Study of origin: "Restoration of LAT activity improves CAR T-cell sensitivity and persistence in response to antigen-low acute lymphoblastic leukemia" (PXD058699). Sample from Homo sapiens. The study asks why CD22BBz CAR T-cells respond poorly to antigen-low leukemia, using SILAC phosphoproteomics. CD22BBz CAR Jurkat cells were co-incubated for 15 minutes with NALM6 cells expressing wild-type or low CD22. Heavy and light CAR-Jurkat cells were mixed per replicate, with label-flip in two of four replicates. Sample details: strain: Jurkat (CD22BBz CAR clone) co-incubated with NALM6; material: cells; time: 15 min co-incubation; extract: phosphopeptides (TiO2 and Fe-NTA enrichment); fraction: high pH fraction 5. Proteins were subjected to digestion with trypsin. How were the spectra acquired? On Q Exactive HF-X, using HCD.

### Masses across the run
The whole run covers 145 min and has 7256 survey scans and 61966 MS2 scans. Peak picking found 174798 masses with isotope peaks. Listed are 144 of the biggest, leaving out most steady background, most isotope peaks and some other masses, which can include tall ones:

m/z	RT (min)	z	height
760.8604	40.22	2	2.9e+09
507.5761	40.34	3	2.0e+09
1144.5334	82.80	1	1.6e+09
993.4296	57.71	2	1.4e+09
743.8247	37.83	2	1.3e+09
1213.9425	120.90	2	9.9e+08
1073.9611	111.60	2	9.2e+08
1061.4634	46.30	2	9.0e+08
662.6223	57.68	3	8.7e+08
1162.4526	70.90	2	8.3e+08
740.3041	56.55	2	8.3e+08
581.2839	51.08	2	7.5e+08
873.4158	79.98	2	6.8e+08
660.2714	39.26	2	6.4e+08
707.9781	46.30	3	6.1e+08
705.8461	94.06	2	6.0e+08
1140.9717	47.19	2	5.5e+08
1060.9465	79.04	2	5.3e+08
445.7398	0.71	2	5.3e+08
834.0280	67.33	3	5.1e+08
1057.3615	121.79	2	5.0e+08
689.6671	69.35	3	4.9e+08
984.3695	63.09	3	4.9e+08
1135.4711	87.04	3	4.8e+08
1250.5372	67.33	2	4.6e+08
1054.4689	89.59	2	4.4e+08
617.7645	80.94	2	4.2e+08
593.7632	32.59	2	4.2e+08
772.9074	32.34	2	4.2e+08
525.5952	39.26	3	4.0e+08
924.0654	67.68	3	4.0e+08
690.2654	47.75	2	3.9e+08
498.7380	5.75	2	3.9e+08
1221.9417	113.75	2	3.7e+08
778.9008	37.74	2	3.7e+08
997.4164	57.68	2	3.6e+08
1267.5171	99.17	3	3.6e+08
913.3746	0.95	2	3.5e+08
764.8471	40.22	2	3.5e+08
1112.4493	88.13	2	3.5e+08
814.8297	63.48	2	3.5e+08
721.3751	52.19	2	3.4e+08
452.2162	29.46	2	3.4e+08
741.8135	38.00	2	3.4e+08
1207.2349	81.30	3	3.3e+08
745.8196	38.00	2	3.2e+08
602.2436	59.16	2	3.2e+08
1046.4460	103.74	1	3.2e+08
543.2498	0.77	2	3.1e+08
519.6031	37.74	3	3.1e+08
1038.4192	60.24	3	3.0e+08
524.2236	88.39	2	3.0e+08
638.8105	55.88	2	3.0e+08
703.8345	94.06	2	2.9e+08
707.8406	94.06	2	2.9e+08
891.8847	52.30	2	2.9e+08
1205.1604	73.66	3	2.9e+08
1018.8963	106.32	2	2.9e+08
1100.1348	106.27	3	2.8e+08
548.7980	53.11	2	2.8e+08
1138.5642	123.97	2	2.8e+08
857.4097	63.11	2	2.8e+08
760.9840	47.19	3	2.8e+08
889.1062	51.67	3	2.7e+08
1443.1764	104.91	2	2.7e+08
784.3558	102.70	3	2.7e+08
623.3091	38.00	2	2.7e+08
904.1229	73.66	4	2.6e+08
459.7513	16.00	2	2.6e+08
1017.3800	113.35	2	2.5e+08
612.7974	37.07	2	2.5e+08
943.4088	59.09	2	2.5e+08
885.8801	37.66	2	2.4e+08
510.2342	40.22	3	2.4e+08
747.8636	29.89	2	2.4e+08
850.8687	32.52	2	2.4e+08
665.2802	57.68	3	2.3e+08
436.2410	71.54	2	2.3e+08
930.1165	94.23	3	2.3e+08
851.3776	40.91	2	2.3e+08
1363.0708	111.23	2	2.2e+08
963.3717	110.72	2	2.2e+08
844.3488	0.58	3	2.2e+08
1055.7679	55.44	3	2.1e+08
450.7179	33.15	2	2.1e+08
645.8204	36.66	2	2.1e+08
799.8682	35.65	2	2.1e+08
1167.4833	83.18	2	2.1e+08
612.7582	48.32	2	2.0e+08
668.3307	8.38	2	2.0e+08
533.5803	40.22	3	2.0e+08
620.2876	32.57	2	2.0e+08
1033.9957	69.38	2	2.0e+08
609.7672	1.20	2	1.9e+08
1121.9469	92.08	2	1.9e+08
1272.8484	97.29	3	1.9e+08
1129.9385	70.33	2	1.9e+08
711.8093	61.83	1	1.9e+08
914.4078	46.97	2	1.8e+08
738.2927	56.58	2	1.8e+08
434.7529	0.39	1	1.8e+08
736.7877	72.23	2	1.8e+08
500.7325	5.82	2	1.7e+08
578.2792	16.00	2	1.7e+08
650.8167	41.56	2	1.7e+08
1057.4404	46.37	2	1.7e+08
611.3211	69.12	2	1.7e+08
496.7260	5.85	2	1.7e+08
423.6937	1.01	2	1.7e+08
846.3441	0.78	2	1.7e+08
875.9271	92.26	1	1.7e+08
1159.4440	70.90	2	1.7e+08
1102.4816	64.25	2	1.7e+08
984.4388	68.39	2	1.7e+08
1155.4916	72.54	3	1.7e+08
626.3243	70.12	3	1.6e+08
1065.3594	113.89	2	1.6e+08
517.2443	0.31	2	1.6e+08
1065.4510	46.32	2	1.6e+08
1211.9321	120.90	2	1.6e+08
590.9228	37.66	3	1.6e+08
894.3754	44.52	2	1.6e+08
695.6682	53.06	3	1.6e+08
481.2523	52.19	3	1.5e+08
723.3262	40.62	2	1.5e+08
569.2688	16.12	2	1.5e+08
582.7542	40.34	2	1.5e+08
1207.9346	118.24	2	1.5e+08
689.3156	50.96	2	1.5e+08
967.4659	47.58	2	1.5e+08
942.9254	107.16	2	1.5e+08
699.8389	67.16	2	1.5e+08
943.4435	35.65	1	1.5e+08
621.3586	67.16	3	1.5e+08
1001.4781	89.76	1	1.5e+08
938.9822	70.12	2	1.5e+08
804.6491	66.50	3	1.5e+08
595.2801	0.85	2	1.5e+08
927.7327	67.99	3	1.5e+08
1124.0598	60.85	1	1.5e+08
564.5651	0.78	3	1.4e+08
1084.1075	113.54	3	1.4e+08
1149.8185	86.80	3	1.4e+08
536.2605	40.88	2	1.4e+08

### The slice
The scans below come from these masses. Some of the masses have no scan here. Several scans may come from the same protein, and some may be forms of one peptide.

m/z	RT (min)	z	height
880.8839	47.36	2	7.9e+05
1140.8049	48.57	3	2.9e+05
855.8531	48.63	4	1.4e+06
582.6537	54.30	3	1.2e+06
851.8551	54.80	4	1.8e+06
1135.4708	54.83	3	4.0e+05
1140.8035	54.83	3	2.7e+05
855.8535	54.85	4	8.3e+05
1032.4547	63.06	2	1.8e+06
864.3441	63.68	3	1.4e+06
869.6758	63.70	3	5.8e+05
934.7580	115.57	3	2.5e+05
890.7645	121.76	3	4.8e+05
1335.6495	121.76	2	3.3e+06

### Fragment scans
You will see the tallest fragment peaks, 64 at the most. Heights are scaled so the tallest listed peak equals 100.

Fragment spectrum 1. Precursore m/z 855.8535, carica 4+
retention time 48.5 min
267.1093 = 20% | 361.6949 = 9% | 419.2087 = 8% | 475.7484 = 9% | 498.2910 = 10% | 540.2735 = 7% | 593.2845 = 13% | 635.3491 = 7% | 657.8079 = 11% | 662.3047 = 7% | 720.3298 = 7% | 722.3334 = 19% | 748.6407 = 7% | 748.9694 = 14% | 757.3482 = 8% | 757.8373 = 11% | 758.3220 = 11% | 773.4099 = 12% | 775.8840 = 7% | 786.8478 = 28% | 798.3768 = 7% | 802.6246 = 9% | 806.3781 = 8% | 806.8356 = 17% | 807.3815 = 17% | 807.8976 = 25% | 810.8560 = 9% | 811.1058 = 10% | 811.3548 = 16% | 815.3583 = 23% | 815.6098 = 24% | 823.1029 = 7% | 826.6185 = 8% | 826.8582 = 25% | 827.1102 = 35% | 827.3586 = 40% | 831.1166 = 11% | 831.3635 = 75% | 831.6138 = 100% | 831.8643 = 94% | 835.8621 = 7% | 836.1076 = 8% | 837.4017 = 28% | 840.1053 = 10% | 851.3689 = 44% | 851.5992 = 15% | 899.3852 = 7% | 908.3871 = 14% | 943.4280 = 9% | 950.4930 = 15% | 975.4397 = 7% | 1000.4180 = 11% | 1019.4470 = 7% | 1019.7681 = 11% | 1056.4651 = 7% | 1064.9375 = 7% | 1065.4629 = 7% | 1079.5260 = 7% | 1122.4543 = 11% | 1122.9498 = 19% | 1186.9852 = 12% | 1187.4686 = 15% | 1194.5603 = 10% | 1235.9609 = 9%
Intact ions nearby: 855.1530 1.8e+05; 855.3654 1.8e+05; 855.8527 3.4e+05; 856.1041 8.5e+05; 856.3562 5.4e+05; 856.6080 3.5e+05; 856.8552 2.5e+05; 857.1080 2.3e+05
Fragment annotation:
  498.2910 y4
  635.3491 y5 +H
  361.6949 y6^2 +S
  837.4017 y7 +D
  419.2087 y7^2
  950.4930 y8 +L
  475.7484 y8^2
  1079.5260 y9 +E
  540.2735 y9^2
  1194.5603 y10 +D
  662.3047 y11^2 +E
  267.1093 b2 +HE
  943.4280 b7
  593.2845 b9^2 +LE
  657.8079 b10^2 +E
  722.3334 b11^2 +E
  786.8478 b12^2 +E
  851.3689 b13^2 +E
  908.3871 b14^2 +N
  1235.9609 b19^2
  773.4099 y7-CH4SO
  811.3548 y14-H3PO4^2
  899.3852 b14-H2O^2
  1000.4180 b16-H3PO4^2
  1064.9375 b17-H3PO4^2
  1122.4543 b18-H3PO4^2
  1186.9852 b19-H3PO4^2
  831.3635 prec-H3PO4^4
  851.5992 prec-NH3^4
  831.6138 prec-H3PO4^4 iso1
  831.8643 prec-H3PO4^4 iso2
  1122.9498 b18-H3PO4^2 iso1
Interpretation: HEEQQR[+6.0201]ELEEEEENS[+79.9663]DEDELDSHTM[+15.9949]VK[+4.0251] (near certain, 99%)
Source protein: Serine/threonine-protein kinase 3 (STK3, Q13188)

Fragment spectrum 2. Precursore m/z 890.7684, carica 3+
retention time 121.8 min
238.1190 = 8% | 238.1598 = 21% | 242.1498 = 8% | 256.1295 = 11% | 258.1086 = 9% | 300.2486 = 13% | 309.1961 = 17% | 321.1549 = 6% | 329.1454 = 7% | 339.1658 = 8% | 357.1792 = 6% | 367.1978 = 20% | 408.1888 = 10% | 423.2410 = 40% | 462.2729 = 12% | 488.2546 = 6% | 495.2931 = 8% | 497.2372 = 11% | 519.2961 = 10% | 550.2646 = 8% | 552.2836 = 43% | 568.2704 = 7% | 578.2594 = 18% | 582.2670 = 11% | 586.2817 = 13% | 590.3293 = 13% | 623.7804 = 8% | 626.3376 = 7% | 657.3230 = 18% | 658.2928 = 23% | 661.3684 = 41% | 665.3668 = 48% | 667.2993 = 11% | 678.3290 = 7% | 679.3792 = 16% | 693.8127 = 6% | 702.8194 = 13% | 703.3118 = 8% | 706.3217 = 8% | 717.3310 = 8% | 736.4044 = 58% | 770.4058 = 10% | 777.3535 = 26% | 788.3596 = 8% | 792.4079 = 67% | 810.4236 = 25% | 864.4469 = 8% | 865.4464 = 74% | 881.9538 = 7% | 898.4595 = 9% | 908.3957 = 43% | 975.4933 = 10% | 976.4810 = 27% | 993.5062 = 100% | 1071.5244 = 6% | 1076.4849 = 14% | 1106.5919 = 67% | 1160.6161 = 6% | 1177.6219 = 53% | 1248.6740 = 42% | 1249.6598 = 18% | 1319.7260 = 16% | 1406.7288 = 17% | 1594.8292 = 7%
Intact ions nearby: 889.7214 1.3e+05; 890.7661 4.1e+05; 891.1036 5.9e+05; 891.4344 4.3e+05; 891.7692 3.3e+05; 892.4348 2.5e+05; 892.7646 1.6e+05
Fragment annotation:
  238.1598 y2 +GR[+6.0201]
  309.1961 y3 +A
  423.2410 y4 +N
  552.2836 y5 +E
  665.3668 y6 +L
  736.4044 y7 +A
  865.4464 y8 +E
  993.5062 y9 +Q
  1106.5919 y10 +L
  1177.6219 y11 +A
  1248.6740 y12 +A
  1406.7288 y14 +SA
  1594.8292 y16 +ST
  881.9538 y18^2 +PA
  578.2594 b5
  706.3217 b7 +GA
  777.3535 b8 +A
  908.3957 b9 +M
  1076.4849 b11 +PA
  975.4933 y9-H2O
  976.4810 y9-NH3
  488.2546 y9-H2O^2
  367.1978 b4-H3PO4
  679.3792 b8-H3PO4
  810.4236 b9-H3PO4
  550.2646 a5
  238.1190 PAS-H2O internal
  242.1498 LQ internal
  256.1295 PAS internal
  258.1086 QE internal
  329.1454 QEA internal
  339.1658 LEN-H2O internal
  357.1792 LEN internal
Interpretation: PSS[+79.9663]LLGAAMPASTSAAALQEALENAGR[+6.0201] (toss-up, 50%) or PS[+79.9663]SLLGAAMPASTSAAALQEALENAGR[+6.0201] (toss-up, 50%)
Too few site-determining ions to place the modification firmly.
Source protein: Nuclear pore complex protein Nup155 (NUP155, O75694)

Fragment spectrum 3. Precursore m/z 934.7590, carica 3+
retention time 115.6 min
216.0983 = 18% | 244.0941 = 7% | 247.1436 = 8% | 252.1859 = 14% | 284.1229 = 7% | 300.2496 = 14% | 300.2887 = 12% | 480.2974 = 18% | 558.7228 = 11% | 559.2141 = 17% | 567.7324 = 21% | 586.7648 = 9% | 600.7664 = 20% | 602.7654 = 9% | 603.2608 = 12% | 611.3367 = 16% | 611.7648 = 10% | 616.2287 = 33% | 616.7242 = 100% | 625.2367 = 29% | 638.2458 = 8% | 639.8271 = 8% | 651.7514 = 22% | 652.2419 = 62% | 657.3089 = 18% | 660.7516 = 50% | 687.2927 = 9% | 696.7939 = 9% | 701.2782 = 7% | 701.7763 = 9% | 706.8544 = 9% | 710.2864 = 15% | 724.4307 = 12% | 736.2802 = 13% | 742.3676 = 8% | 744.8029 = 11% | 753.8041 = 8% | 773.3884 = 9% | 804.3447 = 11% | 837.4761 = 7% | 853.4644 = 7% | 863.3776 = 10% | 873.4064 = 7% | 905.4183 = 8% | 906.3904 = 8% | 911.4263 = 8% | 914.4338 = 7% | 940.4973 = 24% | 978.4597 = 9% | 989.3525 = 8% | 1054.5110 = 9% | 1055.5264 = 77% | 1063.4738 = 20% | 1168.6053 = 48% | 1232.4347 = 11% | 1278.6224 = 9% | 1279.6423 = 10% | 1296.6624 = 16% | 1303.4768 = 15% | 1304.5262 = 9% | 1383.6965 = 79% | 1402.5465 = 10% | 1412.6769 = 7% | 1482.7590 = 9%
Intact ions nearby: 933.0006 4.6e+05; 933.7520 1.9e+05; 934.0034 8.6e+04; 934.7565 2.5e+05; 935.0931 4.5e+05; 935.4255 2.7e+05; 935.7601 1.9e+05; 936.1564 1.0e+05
Fragment annotation:
  252.1859 y2 +TK[+4.0251]
  480.2974 y4 +DI
  611.3367 y5 +M
  853.4644 y7 +EL
  940.4973 y8 +S
  1055.5264 y9 +D
  1168.6053 y10 +L
  1296.6624 y11 +Q
  1383.6965 y12 +S
  1482.7590 y13 +V
  625.2367 b10^2
  660.7516 b11^2 +A
  710.2864 b12^2 +V
  753.8041 b13^2 +S
  1279.6423 y11-NH3
  639.8271 y11-H2O^2
  989.3525 b8-NH3
  558.7228 b9-H2O^2
  559.2141 b9-NH3^2
  1232.4347 b10-NH3
  616.2287 b10-H2O^2
  616.7242 b10-NH3^2
  1303.4768 b11-NH3
  651.7514 b11-H2O^2
  652.2419 b11-NH3^2
  1402.5465 b12-NH3
  701.2782 b12-H2O^2
  701.7763 b12-NH3^2
  744.8029 b13-H2O^2
  216.0983 SQ internal
  244.0941 QD internal
Interpretation: QY[+79.9663]SHHSSVQDAVSQLDSELMDITK[+4.0251] (toss-up, 50%) or QYS[+79.9663]HHSSVQDAVSQLDSELMDITK[+4.0251] (long shot, 25%) or QYSHHS[+79.9663]SVQDAVSQLDSELMDITK[+4.0251] (long shot, 15%) or QYSHHSS[+79.9663]VQDAVSQLDSELMDITK[+4.0251] (long shot, 10%)
Too few site-determining ions to place the modification firmly.
Source protein: Nuclear pore complex protein Nup155 (NUP155, O75694)

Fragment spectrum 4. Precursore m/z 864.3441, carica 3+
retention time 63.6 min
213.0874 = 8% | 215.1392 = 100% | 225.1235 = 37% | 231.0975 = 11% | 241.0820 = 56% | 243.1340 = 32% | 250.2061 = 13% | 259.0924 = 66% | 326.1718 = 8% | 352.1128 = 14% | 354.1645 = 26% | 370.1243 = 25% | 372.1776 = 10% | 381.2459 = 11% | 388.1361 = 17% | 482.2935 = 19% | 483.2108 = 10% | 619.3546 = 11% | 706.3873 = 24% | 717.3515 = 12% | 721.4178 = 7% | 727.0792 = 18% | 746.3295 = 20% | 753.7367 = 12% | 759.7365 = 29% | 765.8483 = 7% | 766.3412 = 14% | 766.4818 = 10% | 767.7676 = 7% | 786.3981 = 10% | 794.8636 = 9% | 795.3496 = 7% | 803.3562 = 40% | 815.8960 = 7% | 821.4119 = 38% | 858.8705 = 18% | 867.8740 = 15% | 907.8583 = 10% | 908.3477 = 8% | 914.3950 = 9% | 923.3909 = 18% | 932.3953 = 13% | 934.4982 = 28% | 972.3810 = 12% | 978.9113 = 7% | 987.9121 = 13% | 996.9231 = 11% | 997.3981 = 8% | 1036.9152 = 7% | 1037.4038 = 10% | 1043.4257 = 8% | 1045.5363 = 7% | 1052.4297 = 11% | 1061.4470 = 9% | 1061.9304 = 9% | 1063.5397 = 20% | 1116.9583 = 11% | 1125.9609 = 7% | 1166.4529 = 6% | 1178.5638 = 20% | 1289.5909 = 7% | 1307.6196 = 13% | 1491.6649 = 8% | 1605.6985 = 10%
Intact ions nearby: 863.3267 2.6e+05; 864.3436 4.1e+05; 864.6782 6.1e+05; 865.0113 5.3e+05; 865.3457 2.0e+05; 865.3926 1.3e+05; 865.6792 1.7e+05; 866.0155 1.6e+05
Fragment annotation:
  250.2061 y2 +VK[+4.0251]
  381.2459 y3 +M
  482.2935 y4 +T
  619.3546 y5 +H
  706.3873 y6 +S
  821.4119 y7 +D
  934.4982 y8 +L
  1063.5397 y9 +E
  1178.5638 y10 +D
  1307.6196 y11 +E
  243.1340 b2 +EL
  372.1776 b3 +E
  1045.5363 y9-H2O
  1289.5909 y11-H2O
  1491.6649 y13-H3PO4
  746.3295 y13-H3PO4^2
  1605.6985 y14-H3PO4
  803.3562 y14-H3PO4^2
  867.8740 y15-H3PO4^2
  907.8583 y15-H2O^2
  908.3477 y15-NH3^2
  932.3953 y16-H3PO4^2
  972.3810 y16-H2O^2
  996.9231 y17-H3PO4^2
  1037.4038 y17-NH3^2
  1061.4470 y18-H3PO4^2
  1125.9609 y19-H3PO4^2
  225.1235 b2-H2O
  354.1645 b3-H2O
  483.2108 b4-H2O
  215.1392 a2
  231.0975 EE-CO internal
  241.0820 EE-H2O internal
  259.0924 EE internal
  370.1243 EEE-H2O internal
  388.1361 EEE internal
Interpretation: ELEEEEENS[+79.9663]DEDELDSHTMVK[+4.0251] (near certain, 99%)
Source protein: Serine/threonine-protein kinase 3 (STK3, Q13188)

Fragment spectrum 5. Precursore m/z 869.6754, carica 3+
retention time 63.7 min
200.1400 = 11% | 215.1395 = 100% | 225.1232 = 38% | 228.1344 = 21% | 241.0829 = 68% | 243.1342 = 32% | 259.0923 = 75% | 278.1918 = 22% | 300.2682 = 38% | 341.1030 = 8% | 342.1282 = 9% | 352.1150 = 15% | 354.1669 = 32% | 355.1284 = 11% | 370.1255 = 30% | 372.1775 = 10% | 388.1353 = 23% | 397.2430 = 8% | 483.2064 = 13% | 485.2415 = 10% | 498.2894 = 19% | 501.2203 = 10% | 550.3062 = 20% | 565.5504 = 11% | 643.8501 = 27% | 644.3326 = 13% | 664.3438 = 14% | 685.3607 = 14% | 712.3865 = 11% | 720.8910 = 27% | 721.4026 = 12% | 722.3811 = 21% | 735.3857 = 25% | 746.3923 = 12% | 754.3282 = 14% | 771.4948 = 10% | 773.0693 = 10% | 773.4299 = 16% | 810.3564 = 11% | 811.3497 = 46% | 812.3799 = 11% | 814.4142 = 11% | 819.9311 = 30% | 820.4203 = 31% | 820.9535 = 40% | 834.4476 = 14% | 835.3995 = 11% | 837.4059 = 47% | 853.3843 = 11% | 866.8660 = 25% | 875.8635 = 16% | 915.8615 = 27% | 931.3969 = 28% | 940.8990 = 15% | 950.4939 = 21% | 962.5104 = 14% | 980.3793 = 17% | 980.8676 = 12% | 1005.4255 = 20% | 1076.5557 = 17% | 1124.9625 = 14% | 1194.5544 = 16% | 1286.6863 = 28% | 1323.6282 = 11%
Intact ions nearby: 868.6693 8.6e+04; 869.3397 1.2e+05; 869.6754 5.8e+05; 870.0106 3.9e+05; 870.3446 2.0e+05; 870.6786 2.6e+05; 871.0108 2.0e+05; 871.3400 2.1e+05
Relative to scan 4, the neutral mass is about 15.99 Da heavier. The peaks in common include that scan's b2 and b3. Moved by the same mass: that scan's y3 to 397.2430, y4 to 498.2894, y6 to 722.3811, y7 to 837.4059, y8 to 950.4939.
Fragment annotation:
  397.2430 y3 +M[+15.9949]VK[+4.0251]
  498.2894 y4 +T
  722.3811 y6 +SH
  837.4059 y7 +D
  950.4939 y8 +L
  1194.5544 y10 +DE
  243.1342 b2 +EL
  372.1775 b3 +E
  501.2203 b4 +E
  754.3282 y13-H3PO4^2
  811.3497 y14-H3PO4^2
  915.8615 y15-H2O^2
  980.3793 y16-H2O^2
  980.8676 y16-NH3^2
  225.1232 b2-H2O
  354.1669 b3-H2O
  483.2064 b4-H2O
  215.1395 a2
  370.1255 EEE-H2O internal
  388.1353 EEE internal
Interpretation: ELEEEEENS[+79.9663]DEDELDSHTM[+15.9949]VK[+4.0251] (near certain, 99%)
Source protein: Serine/threonine-protein kinase 3 (STK3, Q13188)

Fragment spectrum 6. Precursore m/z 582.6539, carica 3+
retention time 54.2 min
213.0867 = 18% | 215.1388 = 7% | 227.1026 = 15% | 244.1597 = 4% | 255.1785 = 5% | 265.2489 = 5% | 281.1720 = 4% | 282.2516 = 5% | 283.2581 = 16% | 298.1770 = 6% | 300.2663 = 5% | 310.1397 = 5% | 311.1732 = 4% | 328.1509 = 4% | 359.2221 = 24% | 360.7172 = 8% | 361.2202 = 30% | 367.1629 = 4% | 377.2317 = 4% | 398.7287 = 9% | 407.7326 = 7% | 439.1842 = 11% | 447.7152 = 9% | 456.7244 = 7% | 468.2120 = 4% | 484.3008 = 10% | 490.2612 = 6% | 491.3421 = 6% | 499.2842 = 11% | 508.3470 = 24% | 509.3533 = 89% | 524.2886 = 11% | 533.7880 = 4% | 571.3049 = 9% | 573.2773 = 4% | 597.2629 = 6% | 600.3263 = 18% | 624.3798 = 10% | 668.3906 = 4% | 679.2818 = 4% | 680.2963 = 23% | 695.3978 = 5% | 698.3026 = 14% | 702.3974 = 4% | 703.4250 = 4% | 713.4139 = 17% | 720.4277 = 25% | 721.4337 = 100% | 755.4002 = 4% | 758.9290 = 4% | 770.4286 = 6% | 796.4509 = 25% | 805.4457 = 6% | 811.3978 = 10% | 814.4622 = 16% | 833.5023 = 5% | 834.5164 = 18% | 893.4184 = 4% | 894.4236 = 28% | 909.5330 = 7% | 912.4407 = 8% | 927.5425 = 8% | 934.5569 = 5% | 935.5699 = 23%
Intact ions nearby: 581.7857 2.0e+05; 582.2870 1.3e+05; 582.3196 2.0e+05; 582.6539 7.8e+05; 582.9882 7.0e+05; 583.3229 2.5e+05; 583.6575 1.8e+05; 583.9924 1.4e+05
Fragment annotation:
  283.2581 y2 +K[+4.0251]K[+4.0251]
  509.3533 y4 +PE
  255.1785 y4^2
  624.3798 y5 +D
  721.4337 y6 +P
  361.2202 y6^2
  834.5164 y7 +L
  935.5699 y8 +T
  468.2120 b4
  597.2629 b5 +E
  698.3026 b6 +T
  811.3978 b7 +L
  912.4407 b8 +T
  456.7244 b8^2
  265.2489 y2-H2O
  491.3421 y4-H2O
  703.4250 y6-H2O
  499.2842 b5-H3PO4
  600.3263 b6-H3PO4
  680.2963 b6-H2O
  713.4139 b7-H3PO4
  814.4622 b8-H3PO4
  894.4236 b8-H2O
  407.7326 b8-H3PO4^2
  447.7152 b8-H2O^2
  927.5425 b9-H3PO4
  213.0867 PD internal
  215.1388 TL internal
  227.1026 PE internal
  310.1397 PDP internal
  328.1509 PET internal
  359.2221 PEK[+4.0251] internal
  439.1842 PDPE internal
  571.3049 PDPEK[+4.0251] internal
Interpretation: K[+4.0251]S[+79.9663]APETLTLPDPEK[+4.0251]K[+4.0251] (near certain, 98%)
Source protein: Cytoplasmic phosphatidylinositol transfer protein 1 (PITPNC1, Q9UKF7)

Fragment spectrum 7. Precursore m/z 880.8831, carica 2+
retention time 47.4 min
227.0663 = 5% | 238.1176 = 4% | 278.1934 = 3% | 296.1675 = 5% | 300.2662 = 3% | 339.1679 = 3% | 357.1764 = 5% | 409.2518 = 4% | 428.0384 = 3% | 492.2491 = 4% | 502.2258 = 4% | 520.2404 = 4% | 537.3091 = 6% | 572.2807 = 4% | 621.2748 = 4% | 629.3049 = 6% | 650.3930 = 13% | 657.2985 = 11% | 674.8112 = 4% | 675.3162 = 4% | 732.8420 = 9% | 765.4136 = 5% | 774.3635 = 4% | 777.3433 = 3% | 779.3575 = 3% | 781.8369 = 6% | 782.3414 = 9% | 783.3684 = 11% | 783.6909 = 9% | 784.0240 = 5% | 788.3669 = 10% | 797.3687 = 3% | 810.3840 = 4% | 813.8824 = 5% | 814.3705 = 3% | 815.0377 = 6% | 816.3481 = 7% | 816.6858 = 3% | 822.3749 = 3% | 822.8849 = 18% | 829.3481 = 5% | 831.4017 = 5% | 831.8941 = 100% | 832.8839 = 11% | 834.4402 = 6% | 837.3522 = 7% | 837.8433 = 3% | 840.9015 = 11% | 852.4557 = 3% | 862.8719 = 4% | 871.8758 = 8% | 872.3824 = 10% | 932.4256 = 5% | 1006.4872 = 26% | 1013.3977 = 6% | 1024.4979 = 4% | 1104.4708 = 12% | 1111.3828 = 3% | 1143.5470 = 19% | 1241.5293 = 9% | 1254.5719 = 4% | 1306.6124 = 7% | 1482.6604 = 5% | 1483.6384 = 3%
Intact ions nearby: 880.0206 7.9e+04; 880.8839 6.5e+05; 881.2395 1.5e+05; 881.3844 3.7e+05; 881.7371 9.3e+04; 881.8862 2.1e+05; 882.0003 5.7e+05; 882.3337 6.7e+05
Fragment annotation: none made
Interpretation: no reliable match

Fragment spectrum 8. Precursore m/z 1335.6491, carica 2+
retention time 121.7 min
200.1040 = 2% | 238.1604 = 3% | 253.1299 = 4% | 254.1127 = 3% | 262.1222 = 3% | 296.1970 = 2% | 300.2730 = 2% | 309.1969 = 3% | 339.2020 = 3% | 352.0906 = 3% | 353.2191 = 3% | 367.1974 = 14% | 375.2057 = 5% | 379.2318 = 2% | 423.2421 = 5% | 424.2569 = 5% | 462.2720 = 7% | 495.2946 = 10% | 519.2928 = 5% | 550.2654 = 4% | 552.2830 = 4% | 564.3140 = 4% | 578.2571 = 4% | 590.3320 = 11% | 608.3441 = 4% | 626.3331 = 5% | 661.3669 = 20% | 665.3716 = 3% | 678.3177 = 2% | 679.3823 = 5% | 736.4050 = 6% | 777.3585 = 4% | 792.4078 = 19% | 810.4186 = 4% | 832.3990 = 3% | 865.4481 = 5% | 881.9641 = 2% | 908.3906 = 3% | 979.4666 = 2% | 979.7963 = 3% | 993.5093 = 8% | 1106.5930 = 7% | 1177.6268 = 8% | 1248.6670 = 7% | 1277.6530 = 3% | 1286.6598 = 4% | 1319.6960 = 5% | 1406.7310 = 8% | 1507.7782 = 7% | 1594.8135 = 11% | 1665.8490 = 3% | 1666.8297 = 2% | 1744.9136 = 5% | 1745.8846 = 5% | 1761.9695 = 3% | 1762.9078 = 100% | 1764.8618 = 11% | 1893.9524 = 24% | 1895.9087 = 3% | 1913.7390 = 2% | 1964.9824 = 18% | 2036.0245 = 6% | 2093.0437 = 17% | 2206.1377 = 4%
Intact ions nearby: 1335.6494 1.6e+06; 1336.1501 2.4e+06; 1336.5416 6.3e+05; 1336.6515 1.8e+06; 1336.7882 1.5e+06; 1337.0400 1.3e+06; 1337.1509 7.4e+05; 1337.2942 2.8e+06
Fragment annotation:
  238.1604 y2 +GR[+6.0201]
  309.1969 y3 +A
  423.2421 y4 +N
  552.2830 y5 +E
  665.3716 y6 +L
  736.4050 y7 +A
  865.4481 y8 +E
  993.5093 y9 +Q
  1106.5930 y10 +L
  1177.6268 y11 +A
  1248.6670 y12 +A
  1319.6960 y13 +A
  1406.7310 y14 +S
  1507.7782 y15 +T
  1594.8135 y16 +S
  1665.8490 y17 +A
  1762.9078 y18 +P
  881.9641 y18^2
  1893.9524 y19 +M
  1964.9824 y20 +A
  2036.0245 y21 +A
  2093.0437 y22 +G
  2206.1377 y23 +L
  352.0906 b3 +PSS[+79.9663]
  578.2571 b5 +LL
  777.3585 b8 +GAA
  908.3906 b9 +M
  1744.9136 y18-H2O
  1745.8846 y18-NH3
  254.1127 b3-H3PO4
  367.1974 b4-H3PO4
  608.3441 b7-H3PO4
  679.3823 b8-H3PO4
  810.4186 b9-H3PO4
  550.2654 a5
  1286.6598 prec-H3PO4^2
  200.1040 GAA internal
Interpretation: PSS[+79.9663]LLGAAMPASTSAAALQEALENAGR[+6.0201] (toss-up, 60%) or PS[+79.9663]SLLGAAMPASTSAAALQEALENAGR[+6.0201] (toss-up, 40%)
Too few site-determining ions to place the modification firmly.
Source protein: Nuclear pore complex protein Nup155 (NUP155, O75694)

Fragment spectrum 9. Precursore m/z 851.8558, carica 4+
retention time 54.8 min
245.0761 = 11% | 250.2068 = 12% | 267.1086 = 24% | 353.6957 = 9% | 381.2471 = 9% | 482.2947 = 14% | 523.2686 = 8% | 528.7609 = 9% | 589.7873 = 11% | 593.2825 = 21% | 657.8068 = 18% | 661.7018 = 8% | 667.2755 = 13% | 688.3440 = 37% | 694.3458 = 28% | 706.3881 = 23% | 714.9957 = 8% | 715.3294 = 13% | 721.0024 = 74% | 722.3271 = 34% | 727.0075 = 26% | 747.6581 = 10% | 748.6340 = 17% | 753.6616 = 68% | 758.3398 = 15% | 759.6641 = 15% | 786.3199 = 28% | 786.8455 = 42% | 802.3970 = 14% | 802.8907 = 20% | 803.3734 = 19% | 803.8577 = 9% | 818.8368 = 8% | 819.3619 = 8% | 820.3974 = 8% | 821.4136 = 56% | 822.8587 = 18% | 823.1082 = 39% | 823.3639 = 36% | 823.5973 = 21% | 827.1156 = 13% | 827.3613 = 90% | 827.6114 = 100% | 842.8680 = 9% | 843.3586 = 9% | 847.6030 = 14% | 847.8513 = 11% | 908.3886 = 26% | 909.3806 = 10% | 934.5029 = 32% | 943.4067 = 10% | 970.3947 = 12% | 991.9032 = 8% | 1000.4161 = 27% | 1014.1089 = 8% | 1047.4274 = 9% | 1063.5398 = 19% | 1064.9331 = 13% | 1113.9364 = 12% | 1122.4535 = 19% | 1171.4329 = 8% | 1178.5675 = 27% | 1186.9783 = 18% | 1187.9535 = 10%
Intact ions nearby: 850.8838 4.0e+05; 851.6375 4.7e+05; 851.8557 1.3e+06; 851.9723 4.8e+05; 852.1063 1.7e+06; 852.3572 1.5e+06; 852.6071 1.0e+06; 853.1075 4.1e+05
Compared with scan 1, the neutral mass is about 15.99 Da lighter. Shared peaks include that scan's b2, b9^2, b10^2, b11^2, b12^2 and b14^2. Moved by the same mass, divided by the ion's charge: that scan's y4 to 482.2947, y6^2 to 353.6957, y7 to 821.4136, y8 to 934.5029, y9 to 1063.5398.
Fragment annotation:
  250.2068 y2 +VK[+4.0251]
  381.2471 y3 +M
  482.2947 y4 +T
  706.3881 y6 +SH
  353.6957 y6^2
  821.4136 y7 +D
  934.5029 y8 +L
  1063.5398 y9 +E
  1178.5675 y10 +D
  589.7873 y10^2
  267.1086 b2 +HE
  528.7609 b8^2
  593.2825 b9^2 +E
  657.8068 b10^2 +E
  722.3271 b11^2 +E
  786.8455 b12^2 +E
  908.3886 b14^2 +EN
  991.9032 b15^2 +S[+79.9663]
  1113.9364 b17^2 +DE
  1171.4329 b18^2 +D
  523.2686 y9-H2O^2
  786.3199 y13-H2O^2
  842.8680 b13-NH3^2
  1000.4161 b16-H3PO4^2
  1064.9331 b17-H3PO4^2
  1122.4535 b18-H3PO4^2
  1186.9783 b19-H3PO4^2
  827.3613 prec-H3PO4^4
  847.6030 prec-NH3^4
  245.0761 DE internal
  827.6114 prec-H3PO4^4 iso1
  847.8513 prec-NH3^4 iso1
Interpretation: HEEQQR[+6.0201]ELEEEEENS[+79.9663]DEDELDSHTMVK[+4.0251] (near certain, 99%)
Source protein: Serine/threonine-protein kinase 3 (STK3, Q13188)

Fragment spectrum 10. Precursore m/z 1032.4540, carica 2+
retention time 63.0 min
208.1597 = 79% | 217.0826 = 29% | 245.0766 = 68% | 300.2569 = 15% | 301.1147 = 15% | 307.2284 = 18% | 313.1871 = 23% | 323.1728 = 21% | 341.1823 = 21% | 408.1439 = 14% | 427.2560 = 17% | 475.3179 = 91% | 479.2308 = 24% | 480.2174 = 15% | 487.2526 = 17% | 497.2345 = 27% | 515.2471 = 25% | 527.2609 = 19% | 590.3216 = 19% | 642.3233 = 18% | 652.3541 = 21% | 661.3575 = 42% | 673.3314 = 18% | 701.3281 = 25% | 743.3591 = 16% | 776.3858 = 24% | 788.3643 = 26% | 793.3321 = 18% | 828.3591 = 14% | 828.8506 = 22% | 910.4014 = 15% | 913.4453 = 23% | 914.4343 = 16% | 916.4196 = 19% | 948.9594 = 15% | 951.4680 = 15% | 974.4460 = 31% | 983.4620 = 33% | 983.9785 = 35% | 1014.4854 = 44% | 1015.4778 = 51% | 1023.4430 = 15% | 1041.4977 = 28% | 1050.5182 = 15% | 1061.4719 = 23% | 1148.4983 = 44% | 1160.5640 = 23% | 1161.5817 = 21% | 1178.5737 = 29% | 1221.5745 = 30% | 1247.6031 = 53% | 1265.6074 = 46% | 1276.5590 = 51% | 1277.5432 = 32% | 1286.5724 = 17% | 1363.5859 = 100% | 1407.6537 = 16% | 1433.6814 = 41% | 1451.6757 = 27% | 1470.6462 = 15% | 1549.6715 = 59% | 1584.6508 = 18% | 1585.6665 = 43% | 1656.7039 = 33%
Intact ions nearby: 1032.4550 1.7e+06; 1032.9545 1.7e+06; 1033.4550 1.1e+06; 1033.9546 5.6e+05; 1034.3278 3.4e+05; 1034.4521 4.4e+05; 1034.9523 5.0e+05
Fragment annotation:
  208.1597 y2 +GK[+4.0251]
  307.2284 y3 +V
  475.3179 y5 +PA
  642.3233 y6 +S[+79.9663]
  743.3591 y7 +T
  974.4460 y9 +AC[+57.0215]
  1061.4719 y10 +S
  1148.4983 y11 +S
  1276.5590 y13 +GA
  1363.5859 y14 +S
  1549.6715 y15 +W
  515.2471 b6
  701.3281 b7 +W
  788.3643 b8 +S
  916.4196 b10 +GA
  1050.5182 y11-H3PO4
  1178.5737 y13-H3PO4
  1265.6074 y14-H3PO4
  1451.6757 y15-H3PO4
  301.1147 b4-H2O
  497.2345 b6-H2O
  487.2526 a6
  673.3314 a7
  983.4620 prec-H3PO4^2
  1023.4430 prec-H2O^2
  341.1823 SGPV internal
  527.2609 PVWSG internal
Interpretation: SSSGPVWSGASSAC[+57.0215]TS[+79.9663]PAVGK[+4.0251] (very likely, 95%)
Source protein: G2 and S phase-expressed protein 1 (GTSE1, Q9NYZ3)

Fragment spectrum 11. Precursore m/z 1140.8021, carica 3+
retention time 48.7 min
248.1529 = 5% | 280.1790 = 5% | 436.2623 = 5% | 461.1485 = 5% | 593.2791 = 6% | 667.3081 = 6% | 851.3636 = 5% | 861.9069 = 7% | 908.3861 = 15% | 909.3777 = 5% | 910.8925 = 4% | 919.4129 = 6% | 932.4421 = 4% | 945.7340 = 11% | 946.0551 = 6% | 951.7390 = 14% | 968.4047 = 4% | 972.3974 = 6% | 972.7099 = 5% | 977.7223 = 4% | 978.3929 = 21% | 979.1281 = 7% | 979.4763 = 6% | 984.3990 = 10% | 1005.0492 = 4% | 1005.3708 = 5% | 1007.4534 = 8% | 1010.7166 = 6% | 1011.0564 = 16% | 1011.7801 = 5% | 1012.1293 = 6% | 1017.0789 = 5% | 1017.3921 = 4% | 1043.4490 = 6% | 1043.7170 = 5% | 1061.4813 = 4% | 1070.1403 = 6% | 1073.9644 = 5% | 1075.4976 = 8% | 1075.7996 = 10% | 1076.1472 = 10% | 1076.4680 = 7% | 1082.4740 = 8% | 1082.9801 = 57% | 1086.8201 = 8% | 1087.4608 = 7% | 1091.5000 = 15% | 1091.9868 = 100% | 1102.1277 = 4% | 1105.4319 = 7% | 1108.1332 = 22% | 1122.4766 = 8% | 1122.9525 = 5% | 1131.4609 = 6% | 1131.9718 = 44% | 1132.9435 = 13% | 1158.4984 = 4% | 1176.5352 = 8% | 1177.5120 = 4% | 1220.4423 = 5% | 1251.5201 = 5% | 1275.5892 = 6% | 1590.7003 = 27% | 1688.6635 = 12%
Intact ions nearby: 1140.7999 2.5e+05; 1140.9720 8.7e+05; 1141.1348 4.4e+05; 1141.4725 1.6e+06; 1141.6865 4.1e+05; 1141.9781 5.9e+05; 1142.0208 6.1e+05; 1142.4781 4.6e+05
Fragment annotation:
  593.2791 b9^2
  851.3636 b13^2
  908.3861 b14^2 +N
  1131.4609 b18^2
  1176.5352 y10-H3PO4
  1122.9525 b18-NH3^2
  1108.1332 prec-H3PO4^3
Interpretation: HEEQQR[+6.0201]ELEEEEENSDEDELDS[+79.9663]HTM[+15.9949]VK[+4.0251] (long shot, 25%) or HEEQQR[+6.0201]ELEEEEENSDEDELDSHT[+79.9663]M[+15.9949]VK[+4.0251] (long shot, 10%) or none of these (likely, 65%)
Too few site-determining ions to place the modification firmly.
Source protein: Serine/threonine-protein kinase 3 (STK3, Q13188), if the peptide is right

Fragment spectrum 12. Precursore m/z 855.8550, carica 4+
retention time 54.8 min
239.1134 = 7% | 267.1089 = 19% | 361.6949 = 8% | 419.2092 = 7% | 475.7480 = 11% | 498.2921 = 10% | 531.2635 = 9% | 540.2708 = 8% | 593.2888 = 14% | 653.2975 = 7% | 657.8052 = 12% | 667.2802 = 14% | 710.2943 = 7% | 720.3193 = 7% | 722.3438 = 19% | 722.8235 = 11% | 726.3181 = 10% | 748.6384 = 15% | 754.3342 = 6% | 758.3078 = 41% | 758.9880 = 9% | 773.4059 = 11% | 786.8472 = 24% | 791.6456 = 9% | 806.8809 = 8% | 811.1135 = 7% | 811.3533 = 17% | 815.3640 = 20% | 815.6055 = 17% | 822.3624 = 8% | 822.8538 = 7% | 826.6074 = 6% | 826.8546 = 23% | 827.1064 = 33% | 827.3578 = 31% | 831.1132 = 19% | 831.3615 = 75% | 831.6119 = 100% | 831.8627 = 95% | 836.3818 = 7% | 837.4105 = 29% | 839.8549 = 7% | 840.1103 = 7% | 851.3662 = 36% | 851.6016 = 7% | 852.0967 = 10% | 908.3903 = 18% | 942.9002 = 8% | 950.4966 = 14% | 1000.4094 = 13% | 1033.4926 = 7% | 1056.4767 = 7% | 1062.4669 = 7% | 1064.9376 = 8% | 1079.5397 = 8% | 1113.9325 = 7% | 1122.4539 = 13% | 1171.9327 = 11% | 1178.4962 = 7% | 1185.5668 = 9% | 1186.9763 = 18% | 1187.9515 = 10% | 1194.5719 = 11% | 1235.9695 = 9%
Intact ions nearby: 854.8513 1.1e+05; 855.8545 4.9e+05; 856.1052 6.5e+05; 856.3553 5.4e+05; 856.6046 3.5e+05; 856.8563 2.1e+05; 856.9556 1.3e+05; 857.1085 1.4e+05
Same precursor as scan 1, but 6 min later. Shared peaks include scan 1's y6^2, y7, y7^2, y8, y8^2, y9, y9^2 and y10.
Fragment annotation:
  498.2921 y4
  361.6949 y6^2 +SH
  837.4105 y7 +D
  419.2092 y7^2
  950.4966 y8 +L
  475.7480 y8^2
  1079.5397 y9 +E
  540.2708 y9^2
  1194.5719 y10 +D
  267.1089 b2 +HE
  1185.5668 b9
  593.2888 b9^2
  657.8052 b10^2 +E
  786.8472 b12^2 +EE
  851.3662 b13^2 +E
  908.3903 b14^2 +N
  1113.9325 b17^2 +S[+79.9663]DE
  1235.9695 b19^2 +DE
  531.2635 y9-H2O^2
  653.2975 y11-H2O^2
  754.3342 y13-H3PO4^2
  811.3533 y14-H3PO4^2
  942.9002 b15-H3PO4^2
  1000.4094 b16-H3PO4^2
  1064.9376 b17-H3PO4^2
  1122.4539 b18-H3PO4^2
  1186.9763 b19-H3PO4^2
  239.1134 a2
  831.3615 prec-H3PO4^4
  839.8549 prec-CH4SO^4
  851.6016 prec-NH3^4
  831.6119 prec-H3PO4^4 iso1
  831.8627 prec-H3PO4^4 iso2
  840.1103 prec-CH4SO^4 iso1
Interpretation: HEEQQR[+6.0201]ELEEEEENS[+79.9663]DEDELDSHTM[+15.9949]VK[+4.0251] (near certain, 99%)
Source protein: Serine/threonine-protein kinase 3 (STK3, Q13188)

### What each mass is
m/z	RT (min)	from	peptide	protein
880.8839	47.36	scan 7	unknown	-
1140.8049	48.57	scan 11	HEEQQR[+6.0201]ELEEEEENSDEDELDS[+79.9663]HTM[+15.9949]VK[+4.0251] (only a guess)	STK3, if the peptide is right
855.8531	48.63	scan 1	HEEQQR[+6.0201]ELEEEEENS[+79.9663]DEDELDSHTM[+15.9949]VK[+4.0251]	STK3
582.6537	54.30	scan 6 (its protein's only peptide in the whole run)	K[+4.0251]S[+79.9663]APETLTLPDPEK[+4.0251]K[+4.0251]	PITPNC1 (rests on one peptide)
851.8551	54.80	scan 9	HEEQQR[+6.0201]ELEEEEENS[+79.9663]DEDELDSHTMVK[+4.0251]	STK3
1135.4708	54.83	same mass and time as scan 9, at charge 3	HEEQQR[+6.0201]ELEEEEENS[+79.9663]DEDELDSHTMVK[+4.0251]	STK3
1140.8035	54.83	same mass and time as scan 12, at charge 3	HEEQQR[+6.0201]ELEEEEENS[+79.9663]DEDELDSHTM[+15.9949]VK[+4.0251]	STK3
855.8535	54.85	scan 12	HEEQQR[+6.0201]ELEEEEENS[+79.9663]DEDELDSHTM[+15.9949]VK[+4.0251]	STK3
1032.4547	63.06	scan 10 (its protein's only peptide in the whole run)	SSSGPVWSGASSAC[+57.0215]TS[+79.9663]PAVGK[+4.0251]	GTSE1 (rests on one peptide)
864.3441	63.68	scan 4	ELEEEEENS[+79.9663]DEDELDSHTMVK[+4.0251]	STK3
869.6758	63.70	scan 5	ELEEEEENS[+79.9663]DEDELDSHTM[+15.9949]VK[+4.0251]	STK3
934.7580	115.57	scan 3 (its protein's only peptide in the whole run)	QY[+79.9663]SHHSSVQDAVSQLDSELMDITK[+4.0251] (site uncertain)	NUP155 (rests on one peptide)
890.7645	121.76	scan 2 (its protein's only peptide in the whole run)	PSS[+79.9663]LLGAAMPASTSAAALQEALENAGR[+6.0201] (site uncertain)	NUP155 (rests on one peptide)
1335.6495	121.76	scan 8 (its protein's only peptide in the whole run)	PSS[+79.9663]LLGAAMPASTSAAALQEALENAGR[+6.0201] (site uncertain)	NUP155 (rests on one peptide)

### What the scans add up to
- Scans 1, 4, 5, 9 and 12: 2 peptides of Serine/threonine-protein kinase 3 (STK3, Q13188). These scans cover residues 302-328 of its 491 residues. Scan 11 may belong here too.
- Scans 2, 3 and 8: 2 peptides of Nuclear pore complex protein Nup155 (NUP155, O75694). These scans cover residues 2-28 and 1164-1187 of its 1391 residues.